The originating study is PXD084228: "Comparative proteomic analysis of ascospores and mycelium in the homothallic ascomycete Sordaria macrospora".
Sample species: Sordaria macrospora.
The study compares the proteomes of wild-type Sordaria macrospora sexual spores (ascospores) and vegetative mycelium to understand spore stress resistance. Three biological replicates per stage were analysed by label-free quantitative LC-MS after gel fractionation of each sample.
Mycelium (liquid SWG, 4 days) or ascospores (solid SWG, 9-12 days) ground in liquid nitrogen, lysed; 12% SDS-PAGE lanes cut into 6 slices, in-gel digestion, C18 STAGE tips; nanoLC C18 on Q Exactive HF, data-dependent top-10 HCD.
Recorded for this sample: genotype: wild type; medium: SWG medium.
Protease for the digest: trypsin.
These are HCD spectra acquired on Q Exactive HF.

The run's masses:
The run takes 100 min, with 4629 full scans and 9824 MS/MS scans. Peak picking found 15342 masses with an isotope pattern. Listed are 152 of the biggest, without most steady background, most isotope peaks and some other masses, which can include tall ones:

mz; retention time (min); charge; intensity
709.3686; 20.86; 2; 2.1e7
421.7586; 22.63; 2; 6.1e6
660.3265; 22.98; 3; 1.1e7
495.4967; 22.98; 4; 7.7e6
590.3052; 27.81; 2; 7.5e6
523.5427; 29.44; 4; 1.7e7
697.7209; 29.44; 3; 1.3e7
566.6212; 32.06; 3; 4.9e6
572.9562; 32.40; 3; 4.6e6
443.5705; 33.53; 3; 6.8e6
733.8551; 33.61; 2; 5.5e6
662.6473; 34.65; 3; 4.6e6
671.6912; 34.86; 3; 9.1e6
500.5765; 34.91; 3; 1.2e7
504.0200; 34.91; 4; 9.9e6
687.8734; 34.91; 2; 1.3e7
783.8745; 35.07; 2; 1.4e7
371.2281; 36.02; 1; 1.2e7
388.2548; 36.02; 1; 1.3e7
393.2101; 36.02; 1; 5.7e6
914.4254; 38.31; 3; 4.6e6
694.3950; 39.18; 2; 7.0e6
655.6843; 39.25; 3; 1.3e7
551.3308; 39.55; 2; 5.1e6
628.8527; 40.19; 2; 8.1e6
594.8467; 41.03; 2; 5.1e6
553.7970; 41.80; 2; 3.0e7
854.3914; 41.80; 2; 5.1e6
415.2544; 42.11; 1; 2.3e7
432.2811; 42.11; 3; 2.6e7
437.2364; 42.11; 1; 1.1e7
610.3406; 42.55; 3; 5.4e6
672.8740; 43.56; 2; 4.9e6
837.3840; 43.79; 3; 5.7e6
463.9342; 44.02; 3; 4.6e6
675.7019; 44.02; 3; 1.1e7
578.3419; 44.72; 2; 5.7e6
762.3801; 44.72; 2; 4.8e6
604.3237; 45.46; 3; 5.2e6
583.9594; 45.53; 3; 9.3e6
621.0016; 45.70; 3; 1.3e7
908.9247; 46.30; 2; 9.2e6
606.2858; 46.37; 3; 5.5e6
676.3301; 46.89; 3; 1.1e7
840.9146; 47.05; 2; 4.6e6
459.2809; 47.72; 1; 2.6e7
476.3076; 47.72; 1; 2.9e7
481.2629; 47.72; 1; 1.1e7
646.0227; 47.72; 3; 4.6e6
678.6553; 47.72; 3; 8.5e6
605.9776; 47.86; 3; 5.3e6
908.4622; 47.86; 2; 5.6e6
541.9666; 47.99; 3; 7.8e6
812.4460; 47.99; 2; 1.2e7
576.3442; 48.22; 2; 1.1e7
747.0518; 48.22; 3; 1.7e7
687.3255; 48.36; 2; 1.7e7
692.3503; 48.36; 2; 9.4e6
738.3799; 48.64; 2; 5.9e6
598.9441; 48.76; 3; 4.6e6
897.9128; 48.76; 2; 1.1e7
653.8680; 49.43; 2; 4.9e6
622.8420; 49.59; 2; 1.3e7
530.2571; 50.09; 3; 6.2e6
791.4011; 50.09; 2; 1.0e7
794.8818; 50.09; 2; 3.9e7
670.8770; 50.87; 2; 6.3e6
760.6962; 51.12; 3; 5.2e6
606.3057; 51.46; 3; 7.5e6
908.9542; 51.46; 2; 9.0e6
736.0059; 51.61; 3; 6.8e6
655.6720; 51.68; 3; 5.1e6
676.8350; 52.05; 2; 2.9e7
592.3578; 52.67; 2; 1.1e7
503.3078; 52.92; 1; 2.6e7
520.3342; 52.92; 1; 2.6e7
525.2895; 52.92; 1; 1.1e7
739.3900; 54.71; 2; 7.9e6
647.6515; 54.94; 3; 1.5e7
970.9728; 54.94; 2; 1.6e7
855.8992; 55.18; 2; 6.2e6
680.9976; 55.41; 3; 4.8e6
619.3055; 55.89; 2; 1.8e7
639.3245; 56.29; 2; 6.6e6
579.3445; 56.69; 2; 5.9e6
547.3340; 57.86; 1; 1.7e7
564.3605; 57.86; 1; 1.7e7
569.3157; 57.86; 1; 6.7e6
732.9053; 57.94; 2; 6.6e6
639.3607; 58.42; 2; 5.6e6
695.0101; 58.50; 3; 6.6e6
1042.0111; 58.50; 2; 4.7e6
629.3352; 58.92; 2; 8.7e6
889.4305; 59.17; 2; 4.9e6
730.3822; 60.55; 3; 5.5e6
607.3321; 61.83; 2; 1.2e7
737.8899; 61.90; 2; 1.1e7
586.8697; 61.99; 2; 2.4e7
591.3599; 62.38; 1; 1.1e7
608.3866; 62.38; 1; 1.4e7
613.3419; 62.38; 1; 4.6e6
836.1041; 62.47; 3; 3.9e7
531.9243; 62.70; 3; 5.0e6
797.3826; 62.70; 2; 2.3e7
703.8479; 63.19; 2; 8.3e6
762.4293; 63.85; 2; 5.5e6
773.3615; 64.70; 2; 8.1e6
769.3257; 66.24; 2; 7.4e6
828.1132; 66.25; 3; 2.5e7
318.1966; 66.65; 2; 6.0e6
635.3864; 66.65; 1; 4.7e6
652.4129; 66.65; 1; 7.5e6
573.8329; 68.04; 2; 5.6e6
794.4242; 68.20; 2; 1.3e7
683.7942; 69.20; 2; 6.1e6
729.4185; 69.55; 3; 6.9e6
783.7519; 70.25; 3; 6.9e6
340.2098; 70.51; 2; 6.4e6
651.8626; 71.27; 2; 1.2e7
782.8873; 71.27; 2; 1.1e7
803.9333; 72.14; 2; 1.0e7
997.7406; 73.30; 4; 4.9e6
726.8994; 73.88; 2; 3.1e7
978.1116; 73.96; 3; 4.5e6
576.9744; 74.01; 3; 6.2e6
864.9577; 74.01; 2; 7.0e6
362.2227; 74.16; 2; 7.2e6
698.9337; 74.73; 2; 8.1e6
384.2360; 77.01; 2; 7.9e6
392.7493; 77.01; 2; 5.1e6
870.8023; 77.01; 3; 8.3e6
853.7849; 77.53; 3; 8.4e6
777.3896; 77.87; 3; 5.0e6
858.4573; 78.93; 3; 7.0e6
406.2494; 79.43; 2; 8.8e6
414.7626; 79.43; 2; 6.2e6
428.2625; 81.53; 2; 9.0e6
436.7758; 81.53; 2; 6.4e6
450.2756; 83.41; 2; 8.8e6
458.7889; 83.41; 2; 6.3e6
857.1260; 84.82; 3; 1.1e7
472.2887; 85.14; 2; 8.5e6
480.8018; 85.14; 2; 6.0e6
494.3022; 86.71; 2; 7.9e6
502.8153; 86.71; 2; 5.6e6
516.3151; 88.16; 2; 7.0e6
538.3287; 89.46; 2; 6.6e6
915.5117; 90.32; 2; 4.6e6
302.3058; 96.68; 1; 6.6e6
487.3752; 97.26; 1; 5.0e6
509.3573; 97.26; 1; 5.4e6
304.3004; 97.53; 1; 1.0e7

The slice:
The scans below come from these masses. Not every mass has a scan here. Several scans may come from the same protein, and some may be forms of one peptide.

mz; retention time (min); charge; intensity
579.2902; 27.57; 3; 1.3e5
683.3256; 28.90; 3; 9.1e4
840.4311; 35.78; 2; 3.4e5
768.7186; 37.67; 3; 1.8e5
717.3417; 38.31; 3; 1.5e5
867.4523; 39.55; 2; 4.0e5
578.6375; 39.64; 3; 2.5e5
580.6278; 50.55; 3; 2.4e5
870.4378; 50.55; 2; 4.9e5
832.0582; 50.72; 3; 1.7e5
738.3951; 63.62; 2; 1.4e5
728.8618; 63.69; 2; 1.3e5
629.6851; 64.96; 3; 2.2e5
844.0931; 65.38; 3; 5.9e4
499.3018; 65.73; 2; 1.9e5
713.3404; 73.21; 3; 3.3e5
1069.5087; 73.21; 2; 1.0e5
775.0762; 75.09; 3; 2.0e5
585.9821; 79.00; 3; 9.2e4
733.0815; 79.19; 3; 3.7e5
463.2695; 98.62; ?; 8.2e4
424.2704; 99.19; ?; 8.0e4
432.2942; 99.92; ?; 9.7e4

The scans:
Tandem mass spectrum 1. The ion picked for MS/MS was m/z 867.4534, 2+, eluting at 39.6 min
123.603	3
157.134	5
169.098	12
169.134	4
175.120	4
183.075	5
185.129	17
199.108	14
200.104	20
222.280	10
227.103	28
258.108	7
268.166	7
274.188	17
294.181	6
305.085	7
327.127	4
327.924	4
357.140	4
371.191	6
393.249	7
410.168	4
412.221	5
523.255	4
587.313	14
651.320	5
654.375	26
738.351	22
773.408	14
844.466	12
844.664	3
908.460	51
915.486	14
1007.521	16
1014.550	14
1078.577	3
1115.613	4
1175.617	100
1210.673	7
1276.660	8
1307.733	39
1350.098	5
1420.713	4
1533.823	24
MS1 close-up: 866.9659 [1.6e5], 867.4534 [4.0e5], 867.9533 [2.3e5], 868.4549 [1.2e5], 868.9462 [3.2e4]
Proposed peptides:
- IAEGSTPAVGISASNFGR [fairly high]
Labelled peaks:
1175.617: y12
908.460: y9
738.351: y7
185.129: b2
1007.521: y10
199.108: int(TP)
169.098: int(PA)
1276.660: y13
258.108: int(AEG)
268.166: int(PAV)
371.191: b4
157.134: a2
651.320: y6
175.120: y1
1420.713: y15
1078.577: y11
Apparently also in the isolation window: AQPEPPVVAASVPSEVR/2 at m/z 866.97, with b2 200.104, y2 274.188, y5 587.313, y9 915.486, y10 1014.550, y12 1210.673, y13 1307.733, y15 1533.823

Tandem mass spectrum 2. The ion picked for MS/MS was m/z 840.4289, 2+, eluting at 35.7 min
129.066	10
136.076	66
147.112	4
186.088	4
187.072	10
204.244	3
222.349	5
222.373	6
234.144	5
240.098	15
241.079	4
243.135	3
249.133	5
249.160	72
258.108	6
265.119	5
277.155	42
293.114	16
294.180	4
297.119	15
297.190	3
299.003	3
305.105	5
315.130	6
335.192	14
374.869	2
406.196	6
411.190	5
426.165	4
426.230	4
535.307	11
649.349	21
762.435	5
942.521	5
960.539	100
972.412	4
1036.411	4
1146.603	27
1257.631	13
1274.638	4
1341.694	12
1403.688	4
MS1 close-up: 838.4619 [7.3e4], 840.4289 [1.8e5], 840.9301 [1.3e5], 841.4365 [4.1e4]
Proposed peptides:
- LYEQGEPTINSLTSK [high]
Labelled peaks:
960.539: y9
249.160: a2
136.076: Imm-Y
277.155: b2
1146.603: y11
649.349: y6
293.114: int(YE)
297.119: int(EQG-H2O)
240.098: int(EQ-H2O)
335.192: y3
1257.631: y12-NH3
535.307: y5
187.072: int(GE)
258.108: int(EQ)
406.196: b3
315.130: int(EQG)
234.144: y2
265.119: int(YE-CO)
942.521: y9-H2O
762.435: y7
147.112: y1
1274.638: y12
186.088: int(QG)
1403.688: y13

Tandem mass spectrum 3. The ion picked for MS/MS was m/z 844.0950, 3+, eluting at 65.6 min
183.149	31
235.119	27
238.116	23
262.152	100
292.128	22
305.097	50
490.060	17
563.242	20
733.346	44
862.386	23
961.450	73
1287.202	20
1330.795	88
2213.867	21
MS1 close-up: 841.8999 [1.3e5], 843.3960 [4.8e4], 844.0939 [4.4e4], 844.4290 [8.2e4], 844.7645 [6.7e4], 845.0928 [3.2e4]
Proposed peptides:
- ASPLYQLPHFNSTIVEAVEGDSR [low]
Labelled peaks:
262.152: y2
961.450: y9
733.346: y7
235.119: int(PH)
862.386: y8
238.116: b3-H2O
292.128: int(YQ)
563.242: y5

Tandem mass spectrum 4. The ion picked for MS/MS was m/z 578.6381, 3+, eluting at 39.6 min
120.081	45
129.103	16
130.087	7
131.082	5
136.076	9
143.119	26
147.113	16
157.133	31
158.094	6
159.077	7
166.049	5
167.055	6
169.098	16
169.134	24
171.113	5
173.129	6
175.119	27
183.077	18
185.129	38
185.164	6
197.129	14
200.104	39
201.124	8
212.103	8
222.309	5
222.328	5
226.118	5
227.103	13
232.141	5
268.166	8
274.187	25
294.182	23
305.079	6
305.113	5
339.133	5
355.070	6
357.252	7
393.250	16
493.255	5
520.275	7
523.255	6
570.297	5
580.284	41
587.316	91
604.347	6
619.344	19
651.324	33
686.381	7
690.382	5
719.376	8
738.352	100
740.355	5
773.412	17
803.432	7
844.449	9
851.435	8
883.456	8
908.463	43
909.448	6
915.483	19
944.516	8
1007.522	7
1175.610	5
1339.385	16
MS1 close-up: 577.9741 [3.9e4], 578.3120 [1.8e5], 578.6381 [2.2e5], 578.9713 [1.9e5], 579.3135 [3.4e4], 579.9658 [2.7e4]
The same neutral mass as scan 1, at another charge and at about the same time. Shared peaks include scan 1's b2, y1, y6, y7, y9, y10 and y12.
Proposed peptides:
- IAEGSTPAVGISASNFGR [fairly high]
Labelled peaks:
738.352: y7
120.081: Imm-F
908.463: y9
580.284: y5
185.129: b2
651.324: y6
157.133: a2
175.119: y1
268.166: int(PAV)
851.435: y8
883.456: b10
1007.522: y10
158.094: y1-NH3
1175.610: y12
232.141: y2
493.255: y4

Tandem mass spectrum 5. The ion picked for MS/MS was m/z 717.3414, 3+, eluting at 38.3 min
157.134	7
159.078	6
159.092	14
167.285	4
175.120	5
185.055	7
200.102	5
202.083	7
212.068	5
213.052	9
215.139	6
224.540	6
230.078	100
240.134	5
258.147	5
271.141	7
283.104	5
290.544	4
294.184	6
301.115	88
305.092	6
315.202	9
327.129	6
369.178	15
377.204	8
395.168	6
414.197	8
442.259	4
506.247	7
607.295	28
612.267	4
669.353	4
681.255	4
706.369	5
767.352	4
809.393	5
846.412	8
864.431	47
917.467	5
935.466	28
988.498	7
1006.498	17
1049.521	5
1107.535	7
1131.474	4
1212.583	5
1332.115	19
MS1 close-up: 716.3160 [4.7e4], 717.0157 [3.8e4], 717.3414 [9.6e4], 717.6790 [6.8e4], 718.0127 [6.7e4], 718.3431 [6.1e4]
Proposed peptides:
- DNAIGVEGDATTAAGTVTETEK [high]
Labelled peaks:
230.078: b2
301.115: b3
864.431: y8
607.295: y5
935.466: y9
1006.498: y10
213.052: b2-NH3
846.412: y8-H2O
377.204: y3
414.197: b4
202.083: a2
1107.535: y11
988.498: y10-H2O
506.247: y4
159.078: int(GT)
212.068: b2-H2O
706.369: y6
200.102: int(AAG)
917.467: y9-H2O
283.104: b3-H2O
258.147: y2-H2O

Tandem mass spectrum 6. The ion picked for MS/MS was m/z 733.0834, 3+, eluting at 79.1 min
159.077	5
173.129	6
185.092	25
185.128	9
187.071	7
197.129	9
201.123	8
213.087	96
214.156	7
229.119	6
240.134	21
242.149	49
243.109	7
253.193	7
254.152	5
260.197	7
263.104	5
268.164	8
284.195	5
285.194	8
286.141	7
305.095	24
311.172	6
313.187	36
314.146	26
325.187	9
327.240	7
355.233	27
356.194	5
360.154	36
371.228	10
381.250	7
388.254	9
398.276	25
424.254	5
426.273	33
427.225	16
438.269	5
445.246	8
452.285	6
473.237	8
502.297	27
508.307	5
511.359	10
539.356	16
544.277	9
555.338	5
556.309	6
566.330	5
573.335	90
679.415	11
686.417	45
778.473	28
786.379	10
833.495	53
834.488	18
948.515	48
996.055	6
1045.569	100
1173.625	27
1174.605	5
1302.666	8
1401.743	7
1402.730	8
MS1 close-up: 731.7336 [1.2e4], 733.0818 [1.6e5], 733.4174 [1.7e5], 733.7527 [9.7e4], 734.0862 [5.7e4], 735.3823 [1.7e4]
Proposed peptides:
- AGILALGTVVEGAPDFIANQIK [high]
Labelled peaks:
1045.569: y9
213.087: int(PD)
573.335: y5
833.495: y7
242.149: b3
948.515: y8
686.417: y6
360.154: int(PDF)
426.273: b5
502.297: y4
1173.625: y11
355.233: b4
314.146: int(ANQ)
185.092: int(PD-CO)
398.276: a5
539.356: b6
679.415: b8-H2O
371.228: y3-NH3
511.359: a6
388.254: y3
185.128: int(LA)
544.277: int(PDFIA)
1302.666: y12
201.123: int(TV)
473.237: int(PDFI)
260.197: y2
327.240: a4
243.109: int(NQ)
286.141: int(VEG)
187.071: int(EG)
214.156: a3
1401.743: y13
229.119: int(VE)
173.129: int(TV-CO)
556.309: y5-NH3
284.195: int(GIL)
356.194: int(NQI)
263.104: int(DF)
159.077: int(GT)

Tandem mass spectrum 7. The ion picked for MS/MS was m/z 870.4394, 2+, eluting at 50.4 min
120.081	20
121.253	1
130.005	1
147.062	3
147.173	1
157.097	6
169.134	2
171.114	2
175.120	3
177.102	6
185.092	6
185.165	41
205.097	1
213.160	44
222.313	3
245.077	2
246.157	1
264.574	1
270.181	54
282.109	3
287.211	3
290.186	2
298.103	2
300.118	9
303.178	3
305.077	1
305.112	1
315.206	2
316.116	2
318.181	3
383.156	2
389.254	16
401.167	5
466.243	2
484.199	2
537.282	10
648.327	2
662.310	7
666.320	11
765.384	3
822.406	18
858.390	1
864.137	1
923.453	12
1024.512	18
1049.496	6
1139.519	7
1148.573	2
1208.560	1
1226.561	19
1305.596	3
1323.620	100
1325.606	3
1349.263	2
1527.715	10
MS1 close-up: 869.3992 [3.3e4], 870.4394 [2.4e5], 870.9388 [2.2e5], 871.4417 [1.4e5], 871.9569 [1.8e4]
Proposed peptides:
- VLGFPSDTTGVEAYGAR [high]
Labelled peaks:
1323.620: y13
270.181: b3
213.160: b2
185.165: a2
120.081: Imm-F
1226.561: y12
822.406: y8
1024.512: y10
923.453: y9
666.320: y6
1527.715: y15
537.282: y5
300.118: int(PSD)
1139.519: y11
662.310: y13++
185.092: int(PS)
177.102: int(GF-CO)
157.097: int(GV)
401.167: int(PSDT)
175.120: y1
1305.596: y13-H2O
303.178: y3
318.181: int(LGF)
765.384: y7
282.109: int(PSD-H2O)
466.243: y4
171.114: int(LG)
1208.560: y12-H2O
205.097: int(GF)
246.157: y2

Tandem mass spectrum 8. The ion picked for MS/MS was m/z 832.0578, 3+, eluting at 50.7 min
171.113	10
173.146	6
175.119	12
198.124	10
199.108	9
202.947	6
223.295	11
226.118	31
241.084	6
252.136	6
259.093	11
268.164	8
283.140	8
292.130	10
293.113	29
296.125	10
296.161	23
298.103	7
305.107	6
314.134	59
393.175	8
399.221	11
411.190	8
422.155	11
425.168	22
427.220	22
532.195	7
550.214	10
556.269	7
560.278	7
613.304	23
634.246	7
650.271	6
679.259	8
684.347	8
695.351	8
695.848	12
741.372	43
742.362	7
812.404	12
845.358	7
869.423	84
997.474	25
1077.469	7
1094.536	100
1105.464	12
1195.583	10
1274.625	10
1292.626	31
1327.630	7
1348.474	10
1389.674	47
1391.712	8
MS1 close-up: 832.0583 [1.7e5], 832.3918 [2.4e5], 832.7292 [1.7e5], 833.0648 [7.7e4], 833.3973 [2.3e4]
Proposed peptides:
- GAYEEEPTDLPPTPQGAGAGYFAR [high]
Labelled peaks:
1094.536: y11
869.423: y9
314.134: int(PTD)
1389.674: y14
741.372: y7
1292.626: y13
226.118: int(PQ)
293.113: int(YE)
997.474: y10
613.304: y5
296.161: int(PPT)
427.220: int(PTDL)
1105.464: b10
695.848: y14++ iso1
175.119: y1
812.404: y8
259.093: int(EE)
422.155: int(YEE)
296.125: int(PTD-H2O)
171.113: int(PT-CO)
550.214: b5
1274.625: y13-H2O
198.124: int(PQ-CO)
292.130: b3
1195.583: y12
199.108: int(PT)
695.351: y14++
283.140: int(PQG)
684.347: y6
679.259: b6
1077.469: a10
532.195: b5-H2O
241.084: int(EE-H2O)

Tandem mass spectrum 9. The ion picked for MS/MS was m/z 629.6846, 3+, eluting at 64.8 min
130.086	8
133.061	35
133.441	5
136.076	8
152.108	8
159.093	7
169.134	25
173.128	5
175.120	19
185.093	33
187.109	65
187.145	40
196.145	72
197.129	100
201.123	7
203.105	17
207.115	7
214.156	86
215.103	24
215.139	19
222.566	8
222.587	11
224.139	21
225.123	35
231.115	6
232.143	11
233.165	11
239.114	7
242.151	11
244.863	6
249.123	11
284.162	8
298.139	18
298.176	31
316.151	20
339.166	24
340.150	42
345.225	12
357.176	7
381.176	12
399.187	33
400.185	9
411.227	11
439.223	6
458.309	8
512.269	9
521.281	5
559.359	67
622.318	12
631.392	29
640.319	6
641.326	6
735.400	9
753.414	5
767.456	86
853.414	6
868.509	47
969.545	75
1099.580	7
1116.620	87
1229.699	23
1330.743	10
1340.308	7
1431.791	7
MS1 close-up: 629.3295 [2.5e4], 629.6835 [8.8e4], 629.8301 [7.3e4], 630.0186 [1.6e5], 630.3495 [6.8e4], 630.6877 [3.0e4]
Proposed peptides:
- QIDVTTIFTTHATLLGR [high]
Labelled peaks:
197.129: int(TI-H2O)
1116.620: y10
214.156: a2
767.456: y7
969.545: y9
559.359: y5
187.109: int(DV-CO)
868.509: y8
340.150: b3-NH3
187.145: int(TI-CO)
225.123: b2-NH3
185.093: int(TT-H2O)
339.166: b3-H2O
215.103: int(DV)
1229.699: y11
224.139: b2-H2O
316.151: int(DVT)
215.139: int(TI)
175.120: y1
298.139: int(DVT-H2O)
203.105: int(TT)
345.225: y3
242.151: b2
249.123: int(FT)
232.143: y2
1330.743: y12
458.309: y4
1431.791: y13
357.176: b3
201.123: int(VT)
1099.580: y10-NH3
239.114: int(TH)
641.326: b6-NH3
231.115: int(FT-H2O)
439.223: b4-NH3
640.319: b6-H2O
173.128: int(VT-CO)
753.414: b7-H2O

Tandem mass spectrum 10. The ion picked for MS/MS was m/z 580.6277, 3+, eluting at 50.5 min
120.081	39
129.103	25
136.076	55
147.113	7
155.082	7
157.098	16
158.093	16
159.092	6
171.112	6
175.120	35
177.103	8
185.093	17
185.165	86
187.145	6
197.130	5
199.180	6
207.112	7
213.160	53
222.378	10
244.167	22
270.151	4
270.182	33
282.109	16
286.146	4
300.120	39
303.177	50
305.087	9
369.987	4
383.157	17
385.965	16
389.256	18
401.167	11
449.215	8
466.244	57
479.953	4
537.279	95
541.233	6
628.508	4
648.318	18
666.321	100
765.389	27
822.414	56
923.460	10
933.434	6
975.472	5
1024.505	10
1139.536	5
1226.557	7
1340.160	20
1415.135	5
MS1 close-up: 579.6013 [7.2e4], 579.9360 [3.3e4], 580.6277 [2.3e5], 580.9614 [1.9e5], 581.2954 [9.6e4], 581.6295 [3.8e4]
Same neutral mass as scan 7, in a different charge state and at about the same time. Shared peaks include that scan's y5, y6, y7, y8, y9, y10, y11 and y12.
Proposed peptides:
- VLGFPSDTTGVEAYGAR [high]
Labelled peaks:
666.321: y6
537.279: y5
185.165: a2
466.244: y4
822.414: y8
136.076: Imm-Y
213.160: b2
303.177: y3
300.120: int(PSD)
120.081: Imm-F
175.120: y1
270.182: b3
765.389: y7
129.103: int(GV-CO)
648.318: y6-H2O
185.093: int(PS)
282.109: int(PSD-H2O)
158.093: y1-NH3
157.098: int(GV)
401.167: int(PSDT)
923.460: y9
1024.505: y10
449.215: y4-NH3
1226.557: y12
171.112: int(LG)
975.472: b10
1139.536: y11

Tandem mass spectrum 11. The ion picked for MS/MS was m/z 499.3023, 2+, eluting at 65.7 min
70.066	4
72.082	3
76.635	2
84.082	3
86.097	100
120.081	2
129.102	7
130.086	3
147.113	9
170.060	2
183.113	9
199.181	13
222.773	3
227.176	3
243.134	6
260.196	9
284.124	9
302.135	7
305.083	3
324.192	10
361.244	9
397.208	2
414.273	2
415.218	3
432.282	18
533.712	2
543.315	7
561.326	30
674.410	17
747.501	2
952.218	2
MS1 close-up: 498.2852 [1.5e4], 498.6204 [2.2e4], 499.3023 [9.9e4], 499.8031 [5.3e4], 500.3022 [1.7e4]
Proposed peptides:
- [-17.0265]-QVLLEATLK [high]
Labelled peaks:
86.097: Imm-L/I
561.326: y5
432.282: y4
674.410: y6
199.181: int(LL-CO)
324.192: b3
147.113: y1
260.196: y2
183.113: a2
284.124: int(EAT-H2O)
361.244: y3
129.102: y1-H2O
543.315: y5-H2O
302.135: int(EAT)
243.134: int(LE)
72.082: Imm-V
130.086: y1-NH3
227.176: int(LL)
415.218: int(LEAT)
84.082: Imm-K-NH3
414.273: y4-H2O

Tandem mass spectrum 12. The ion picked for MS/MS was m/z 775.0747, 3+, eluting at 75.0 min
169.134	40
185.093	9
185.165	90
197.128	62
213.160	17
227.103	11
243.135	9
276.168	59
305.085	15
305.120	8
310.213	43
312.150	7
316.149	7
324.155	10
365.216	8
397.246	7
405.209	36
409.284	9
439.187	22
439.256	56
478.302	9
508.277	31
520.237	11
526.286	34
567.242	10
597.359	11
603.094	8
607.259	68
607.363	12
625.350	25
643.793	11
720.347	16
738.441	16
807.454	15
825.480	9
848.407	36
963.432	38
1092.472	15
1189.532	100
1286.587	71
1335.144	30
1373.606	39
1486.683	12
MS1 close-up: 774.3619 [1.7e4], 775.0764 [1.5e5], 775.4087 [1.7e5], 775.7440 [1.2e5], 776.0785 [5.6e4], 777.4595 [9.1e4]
Proposed peptides:
- VIPVLESVLSPPEDQLSDETR [high]
Labelled peaks:
1189.532: y10
185.165: a2
1286.587: y11
607.259: y5
197.128: int(PV)
276.168: y2
439.256: int(PVLE)
310.213: b3
169.134: int(PV-CO)
1373.606: y12
963.432: y8
405.209: y3
848.407: y7
526.286: int(PVLES)
625.350: int(PVLESV)
213.160: b2
738.441: b7
720.347: y6
1092.472: y9
1486.683: y13
227.103: int(PE)
520.237: y4
643.793: y11++
567.242: int(PPEDQ)
324.155: int(PPE)
243.135: int(LE)
409.284: b4
185.093: int(SP)
316.149: int(ESV)
397.246: int(VLSP)

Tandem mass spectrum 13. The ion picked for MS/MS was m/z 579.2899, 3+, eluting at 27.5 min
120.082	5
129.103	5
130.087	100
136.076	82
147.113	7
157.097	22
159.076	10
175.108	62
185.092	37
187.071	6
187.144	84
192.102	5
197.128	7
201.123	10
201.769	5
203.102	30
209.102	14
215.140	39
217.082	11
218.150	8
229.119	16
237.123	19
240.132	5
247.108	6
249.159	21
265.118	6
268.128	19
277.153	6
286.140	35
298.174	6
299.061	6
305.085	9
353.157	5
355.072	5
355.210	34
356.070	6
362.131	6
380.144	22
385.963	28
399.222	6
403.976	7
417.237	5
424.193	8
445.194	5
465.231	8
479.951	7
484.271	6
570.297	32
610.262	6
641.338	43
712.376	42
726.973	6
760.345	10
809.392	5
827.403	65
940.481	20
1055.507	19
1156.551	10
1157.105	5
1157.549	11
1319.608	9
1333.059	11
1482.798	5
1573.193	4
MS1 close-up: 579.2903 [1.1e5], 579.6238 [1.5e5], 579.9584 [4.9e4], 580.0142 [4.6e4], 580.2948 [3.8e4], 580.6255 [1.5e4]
Proposed peptides:
- TTTLYTDIDAASQHAK [high]
Labelled peaks:
130.087: y1-NH3
187.144: int(TL-CO)
136.076: Imm-Y
827.403: y8
175.108: a2
641.338: y6
712.376: y7
215.140: int(TL)
185.092: b2-H2O
286.140: b3-H2O
355.210: y3
570.297: y5
203.102: b2
380.144: int(YTD)
249.159: int(LY-CO)
940.481: y9
1055.507: y10
237.123: int(YT-CO)
229.119: int(DI)
209.102: int(HA)
1157.549: y11 iso1
217.082: int(TD)
1156.551: y11
159.076: int(AS)
201.123: y2-NH3
1319.608: y12
424.193: int(ASQH)
218.150: y2
147.113: y1
197.128: int(TL-H2O)
277.153: int(LY)
362.131: int(YTD-H2O)
187.071: int(DA)
247.108: int(YT-H2O)
265.118: int(YT)
399.222: b4-H2O
445.194: int(TDID)
809.392: y8-H2O
353.157: int(SQH)
417.237: b4
129.103: y1-H2O

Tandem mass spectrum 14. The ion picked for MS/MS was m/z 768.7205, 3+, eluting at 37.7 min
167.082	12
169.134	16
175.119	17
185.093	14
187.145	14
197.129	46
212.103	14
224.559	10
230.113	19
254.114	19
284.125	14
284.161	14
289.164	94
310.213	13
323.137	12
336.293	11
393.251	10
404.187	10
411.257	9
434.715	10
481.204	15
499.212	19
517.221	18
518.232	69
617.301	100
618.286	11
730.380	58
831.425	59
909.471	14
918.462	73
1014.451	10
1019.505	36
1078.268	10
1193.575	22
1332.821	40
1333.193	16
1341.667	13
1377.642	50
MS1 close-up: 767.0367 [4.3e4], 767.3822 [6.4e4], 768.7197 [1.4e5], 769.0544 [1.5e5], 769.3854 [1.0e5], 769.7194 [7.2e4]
Proposed peptides:
- EATQSPVLTPSSSTSTLVNDNR [high]
Labelled peaks:
617.301: y5
289.164: y2
918.462: y8
518.232: y4
831.425: y7
730.380: y6
1377.642: y13
197.129: int(PV)
1019.505: y9
1193.575: y11
499.212: b5-H2O
230.113: int(TQ)
517.221: b5
175.119: y1
169.134: int(PV-CO)
284.125: b3-H2O
185.093: int(SP)
212.103: int(TQ-H2O)
284.161: int(SPV)
909.471: b9-H2O
310.213: int(PVL)
167.082: int(SP-H2O)
404.187: y3
411.257: int(PVLT)

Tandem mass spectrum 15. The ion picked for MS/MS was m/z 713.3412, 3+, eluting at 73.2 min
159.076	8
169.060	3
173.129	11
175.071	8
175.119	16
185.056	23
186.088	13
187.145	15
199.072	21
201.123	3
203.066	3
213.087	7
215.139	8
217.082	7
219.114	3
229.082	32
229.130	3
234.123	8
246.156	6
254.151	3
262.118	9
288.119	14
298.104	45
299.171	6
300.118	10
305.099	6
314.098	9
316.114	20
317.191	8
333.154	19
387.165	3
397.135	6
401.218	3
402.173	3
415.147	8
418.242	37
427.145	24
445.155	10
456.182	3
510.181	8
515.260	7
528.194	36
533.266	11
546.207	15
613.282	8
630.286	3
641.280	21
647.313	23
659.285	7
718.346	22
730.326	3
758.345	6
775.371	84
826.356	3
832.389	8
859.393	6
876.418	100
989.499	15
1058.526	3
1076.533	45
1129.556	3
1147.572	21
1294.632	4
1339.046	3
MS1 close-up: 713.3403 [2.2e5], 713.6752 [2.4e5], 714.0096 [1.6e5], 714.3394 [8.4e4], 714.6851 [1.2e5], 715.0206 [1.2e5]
Proposed peptides:
- [+42.0106]-ADSETIANFASITGANDTAAR [high]
Labelled peaks:
876.418: y9
775.371: y8
298.104: b3-H2O
1076.533: y11
418.242: y4
528.194: b5-H2O
229.082: b2
427.145: b4-H2O
185.056: int(DS-H2O)
647.313: y6
718.346: y7
1147.572: y12
199.072: int(SE-H2O)
641.280: b6-H2O
316.114: b3
333.154: int(ANF)
175.119: y1
989.499: y10
546.207: b5
187.145: int(TI-CO)
288.119: a3
186.088: int(AN)
533.266: y5
173.129: int(SI-CO)
445.155: b4
262.118: int(NF)
215.139: int(TI)
317.191: y3
234.123: int(NF-CO)
175.071: int(DS-CO)
159.076: int(AS)
515.260: y5-H2O
217.082: int(SE)
659.285: b6
859.393: y9-NH3
758.345: y8-NH3
246.156: y2
299.171: int(IAN)
1294.632: y13
201.123: int(SI)
401.218: y4-NH3
730.326: b7
203.066: int(DS)
1058.526: y11-H2O
219.114: int(FA)
1129.556: y12-H2O
630.286: y6-NH3
826.356: b8-H2O
229.130: y2-NH3

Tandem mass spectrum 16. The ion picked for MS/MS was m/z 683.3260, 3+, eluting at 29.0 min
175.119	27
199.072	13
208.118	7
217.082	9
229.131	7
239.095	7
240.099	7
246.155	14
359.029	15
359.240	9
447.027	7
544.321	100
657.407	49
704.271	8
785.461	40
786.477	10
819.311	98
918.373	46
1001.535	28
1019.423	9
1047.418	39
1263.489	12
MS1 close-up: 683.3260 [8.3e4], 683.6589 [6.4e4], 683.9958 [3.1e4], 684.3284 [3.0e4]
Proposed peptides:
- SRDETDDVESEQLGQLAR [high]
Labelled peaks:
544.321: y5
819.311: b7
657.407: y6
918.373: b8
785.461: y7
1047.418: b9
1001.535: y9
175.119: y1
246.155: y2
199.072: int(TD-H2O)
1263.489: b11
217.082: int(TD)
1019.423: a9
359.240: y3
704.271: b6
229.131: y2-NH3

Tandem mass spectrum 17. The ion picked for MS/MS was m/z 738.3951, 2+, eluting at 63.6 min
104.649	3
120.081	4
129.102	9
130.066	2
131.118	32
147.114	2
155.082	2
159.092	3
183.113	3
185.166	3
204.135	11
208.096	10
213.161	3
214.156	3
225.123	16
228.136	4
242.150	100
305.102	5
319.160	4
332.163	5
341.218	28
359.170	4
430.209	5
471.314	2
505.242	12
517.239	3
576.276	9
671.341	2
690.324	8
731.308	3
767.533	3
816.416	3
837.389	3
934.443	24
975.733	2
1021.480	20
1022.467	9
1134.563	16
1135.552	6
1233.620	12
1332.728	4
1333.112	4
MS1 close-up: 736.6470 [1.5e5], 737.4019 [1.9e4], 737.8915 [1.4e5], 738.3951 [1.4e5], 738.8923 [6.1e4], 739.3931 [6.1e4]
Proposed peptides:
- LVQLAMKEGETEK [low]
Labelled peaks:
341.218: b3
1022.467: y9
129.102: y1-H2O
1135.552: y10
213.161: b2
185.166: a2
147.114: y1

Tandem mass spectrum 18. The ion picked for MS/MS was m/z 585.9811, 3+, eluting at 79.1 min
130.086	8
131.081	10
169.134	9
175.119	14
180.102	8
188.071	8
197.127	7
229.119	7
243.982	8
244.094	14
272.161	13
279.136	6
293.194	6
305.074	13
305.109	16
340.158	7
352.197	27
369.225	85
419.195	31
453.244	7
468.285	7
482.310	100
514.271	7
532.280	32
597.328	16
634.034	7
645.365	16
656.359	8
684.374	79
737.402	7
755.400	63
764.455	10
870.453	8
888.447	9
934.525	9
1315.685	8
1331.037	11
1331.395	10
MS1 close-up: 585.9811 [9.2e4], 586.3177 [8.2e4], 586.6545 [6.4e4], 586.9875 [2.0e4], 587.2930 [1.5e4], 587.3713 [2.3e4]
Proposed peptides:
- SALM[+15.9949]LLDQLASDLPPR [high]
Labelled peaks:
482.310: y4
369.225: y3
684.374: y6
755.400: y7
532.280: b5
419.195: b4
352.197: y3-NH3
597.328: y5
645.365: b6
175.119: y1
244.094: int(DQ)
272.161: b3
131.081: a2
888.447: b8
870.453: b8-H2O
514.271: b5-H2O
468.285: b5-CH4SO
229.119: int(LD)
737.402: y7-H2O

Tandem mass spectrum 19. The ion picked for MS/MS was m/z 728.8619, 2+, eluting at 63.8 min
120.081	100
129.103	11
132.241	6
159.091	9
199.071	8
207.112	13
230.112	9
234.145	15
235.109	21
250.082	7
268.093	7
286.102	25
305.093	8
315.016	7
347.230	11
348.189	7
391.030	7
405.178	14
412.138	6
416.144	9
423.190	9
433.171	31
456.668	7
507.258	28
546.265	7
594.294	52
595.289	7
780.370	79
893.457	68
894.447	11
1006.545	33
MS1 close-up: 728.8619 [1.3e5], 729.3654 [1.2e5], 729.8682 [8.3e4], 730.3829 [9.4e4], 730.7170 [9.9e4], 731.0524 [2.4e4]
Proposed peptides:
- ESSFILWSC[+57.0215]LSK [high]
Labelled peaks:
120.081: Imm-F
780.370: y6
893.457: y7
594.294: y5
1006.545: y8
433.171: b4-H2O
507.258: y4
286.102: b3-H2O
235.109: int(SF)
234.145: y2
207.112: int(SF-CO)
347.230: y3
129.103: y1-H2O
159.091: Imm-W
199.071: b2-H2O
546.265: b5-H2O

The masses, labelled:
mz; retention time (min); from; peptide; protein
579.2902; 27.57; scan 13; TTTLYTDIDAASQHAK; Uncharacterized protein (A0A8S8ZXI4)
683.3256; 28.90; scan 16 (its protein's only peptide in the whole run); SRDETDDVESEQLGQLAR; Spindle assembly checkpoint component MAD1 (A0A8S8ZX44) (rests on one peptide)
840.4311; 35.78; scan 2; LYEQGEPTINSLTSK; Importin N-terminal domain-containing protein (A0A8S8ZXC8)
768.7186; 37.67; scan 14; EATQSPVLTPSSSTSTLVNDNR; Serine/threonine-protein phosphatase 2A 56 kDa regulatory subunit (A0A8S9A3A6)
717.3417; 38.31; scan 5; DNAIGVEGDATTAAGTVTETEK; PPM-type phosphatase domain-containing protein (A0A8S8ZX56)
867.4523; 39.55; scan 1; IAEGSTPAVGISASNFGR; PPM-type phosphatase domain-containing protein (A0A8S8ZX56)
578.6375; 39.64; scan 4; IAEGSTPAVGISASNFGR; PPM-type phosphatase domain-containing protein (A0A8S8ZX56)
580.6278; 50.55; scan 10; VLGFPSDTTGVEAYGAR; Trehalose-6-phosphate phosphatase (A0A8S9A197)
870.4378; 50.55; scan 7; VLGFPSDTTGVEAYGAR; Trehalose-6-phosphate phosphatase (A0A8S9A197)
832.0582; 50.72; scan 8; GAYEEEPTDLPPTPQGAGAGYFAR; Trehalose-6-phosphate phosphatase (A0A8S9A197)
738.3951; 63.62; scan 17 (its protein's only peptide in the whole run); LVQLAMKEGETEK (uncertain); Nucleotide exchange factor Fes1 domain-containing protein (A0A8S8ZNA8), if the peptide is right (rests on one peptide)
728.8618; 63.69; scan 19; ESSFILWSC[+57.0215]LSK; Importin N-terminal domain-containing protein (A0A8S8ZXC8)
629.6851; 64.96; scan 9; QIDVTTIFTTHATLLGR; Glycogen [starch] synthase (A0A8S8ZZL8)
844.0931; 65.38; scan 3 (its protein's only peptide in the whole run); ASPLYQLPHFNSTIVEAVEGDSR (uncertain); J domain-containing protein (A0A8S8ZEA3), if the peptide is right (rests on one peptide)
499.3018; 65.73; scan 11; [-17.0265]-QVLLEATLK; Importin N-terminal domain-containing protein (A0A8S8ZXC8)
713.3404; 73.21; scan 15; [+42.0106]-ADSETIANFASITGANDTAAR; UBX domain-containing protein (A0A8S8ZTB5)
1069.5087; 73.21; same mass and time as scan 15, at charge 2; [+42.0106]-ADSETIANFASITGANDTAAR; UBX domain-containing protein (A0A8S8ZTB5)
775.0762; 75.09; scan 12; VIPVLESVLSPPEDQLSDETR; Importin N-terminal domain-containing protein (A0A8S8ZXC8)
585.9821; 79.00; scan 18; SALM[+15.9949]LLDQLASDLPPR; Importin N-terminal domain-containing protein (A0A8S8ZXC8)
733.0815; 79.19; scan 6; AGILALGTVVEGAPDFIANQIK; Importin N-terminal domain-containing protein (A0A8S8ZXC8)
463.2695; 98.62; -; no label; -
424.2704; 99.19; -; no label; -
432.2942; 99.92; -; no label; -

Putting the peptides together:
- Scans 1, 4 and 5: 2 peptides of PPM-type phosphatase domain-containing protein (SMACR_12795, A0A8S8ZX56). These scans cover residues 512-533 and 542-559 of its 623 residues.
- Scans 2, 6, 11, 12, 18 and 19: 6 peptides of Importin N-terminal domain-containing protein (SMACR_03371, A0A8S8ZXC8). These scans cover residues 83-91, 323-338, 362-383, 584-595 and 1028-1063 of its 1094 residues.
- Scans 7, 8 and 10: 2 peptides of Trehalose-6-phosphate phosphatase (SMACR_07606, A0A8S9A197). These scans cover residues 59-82 and 438-454 of its 1028 residues.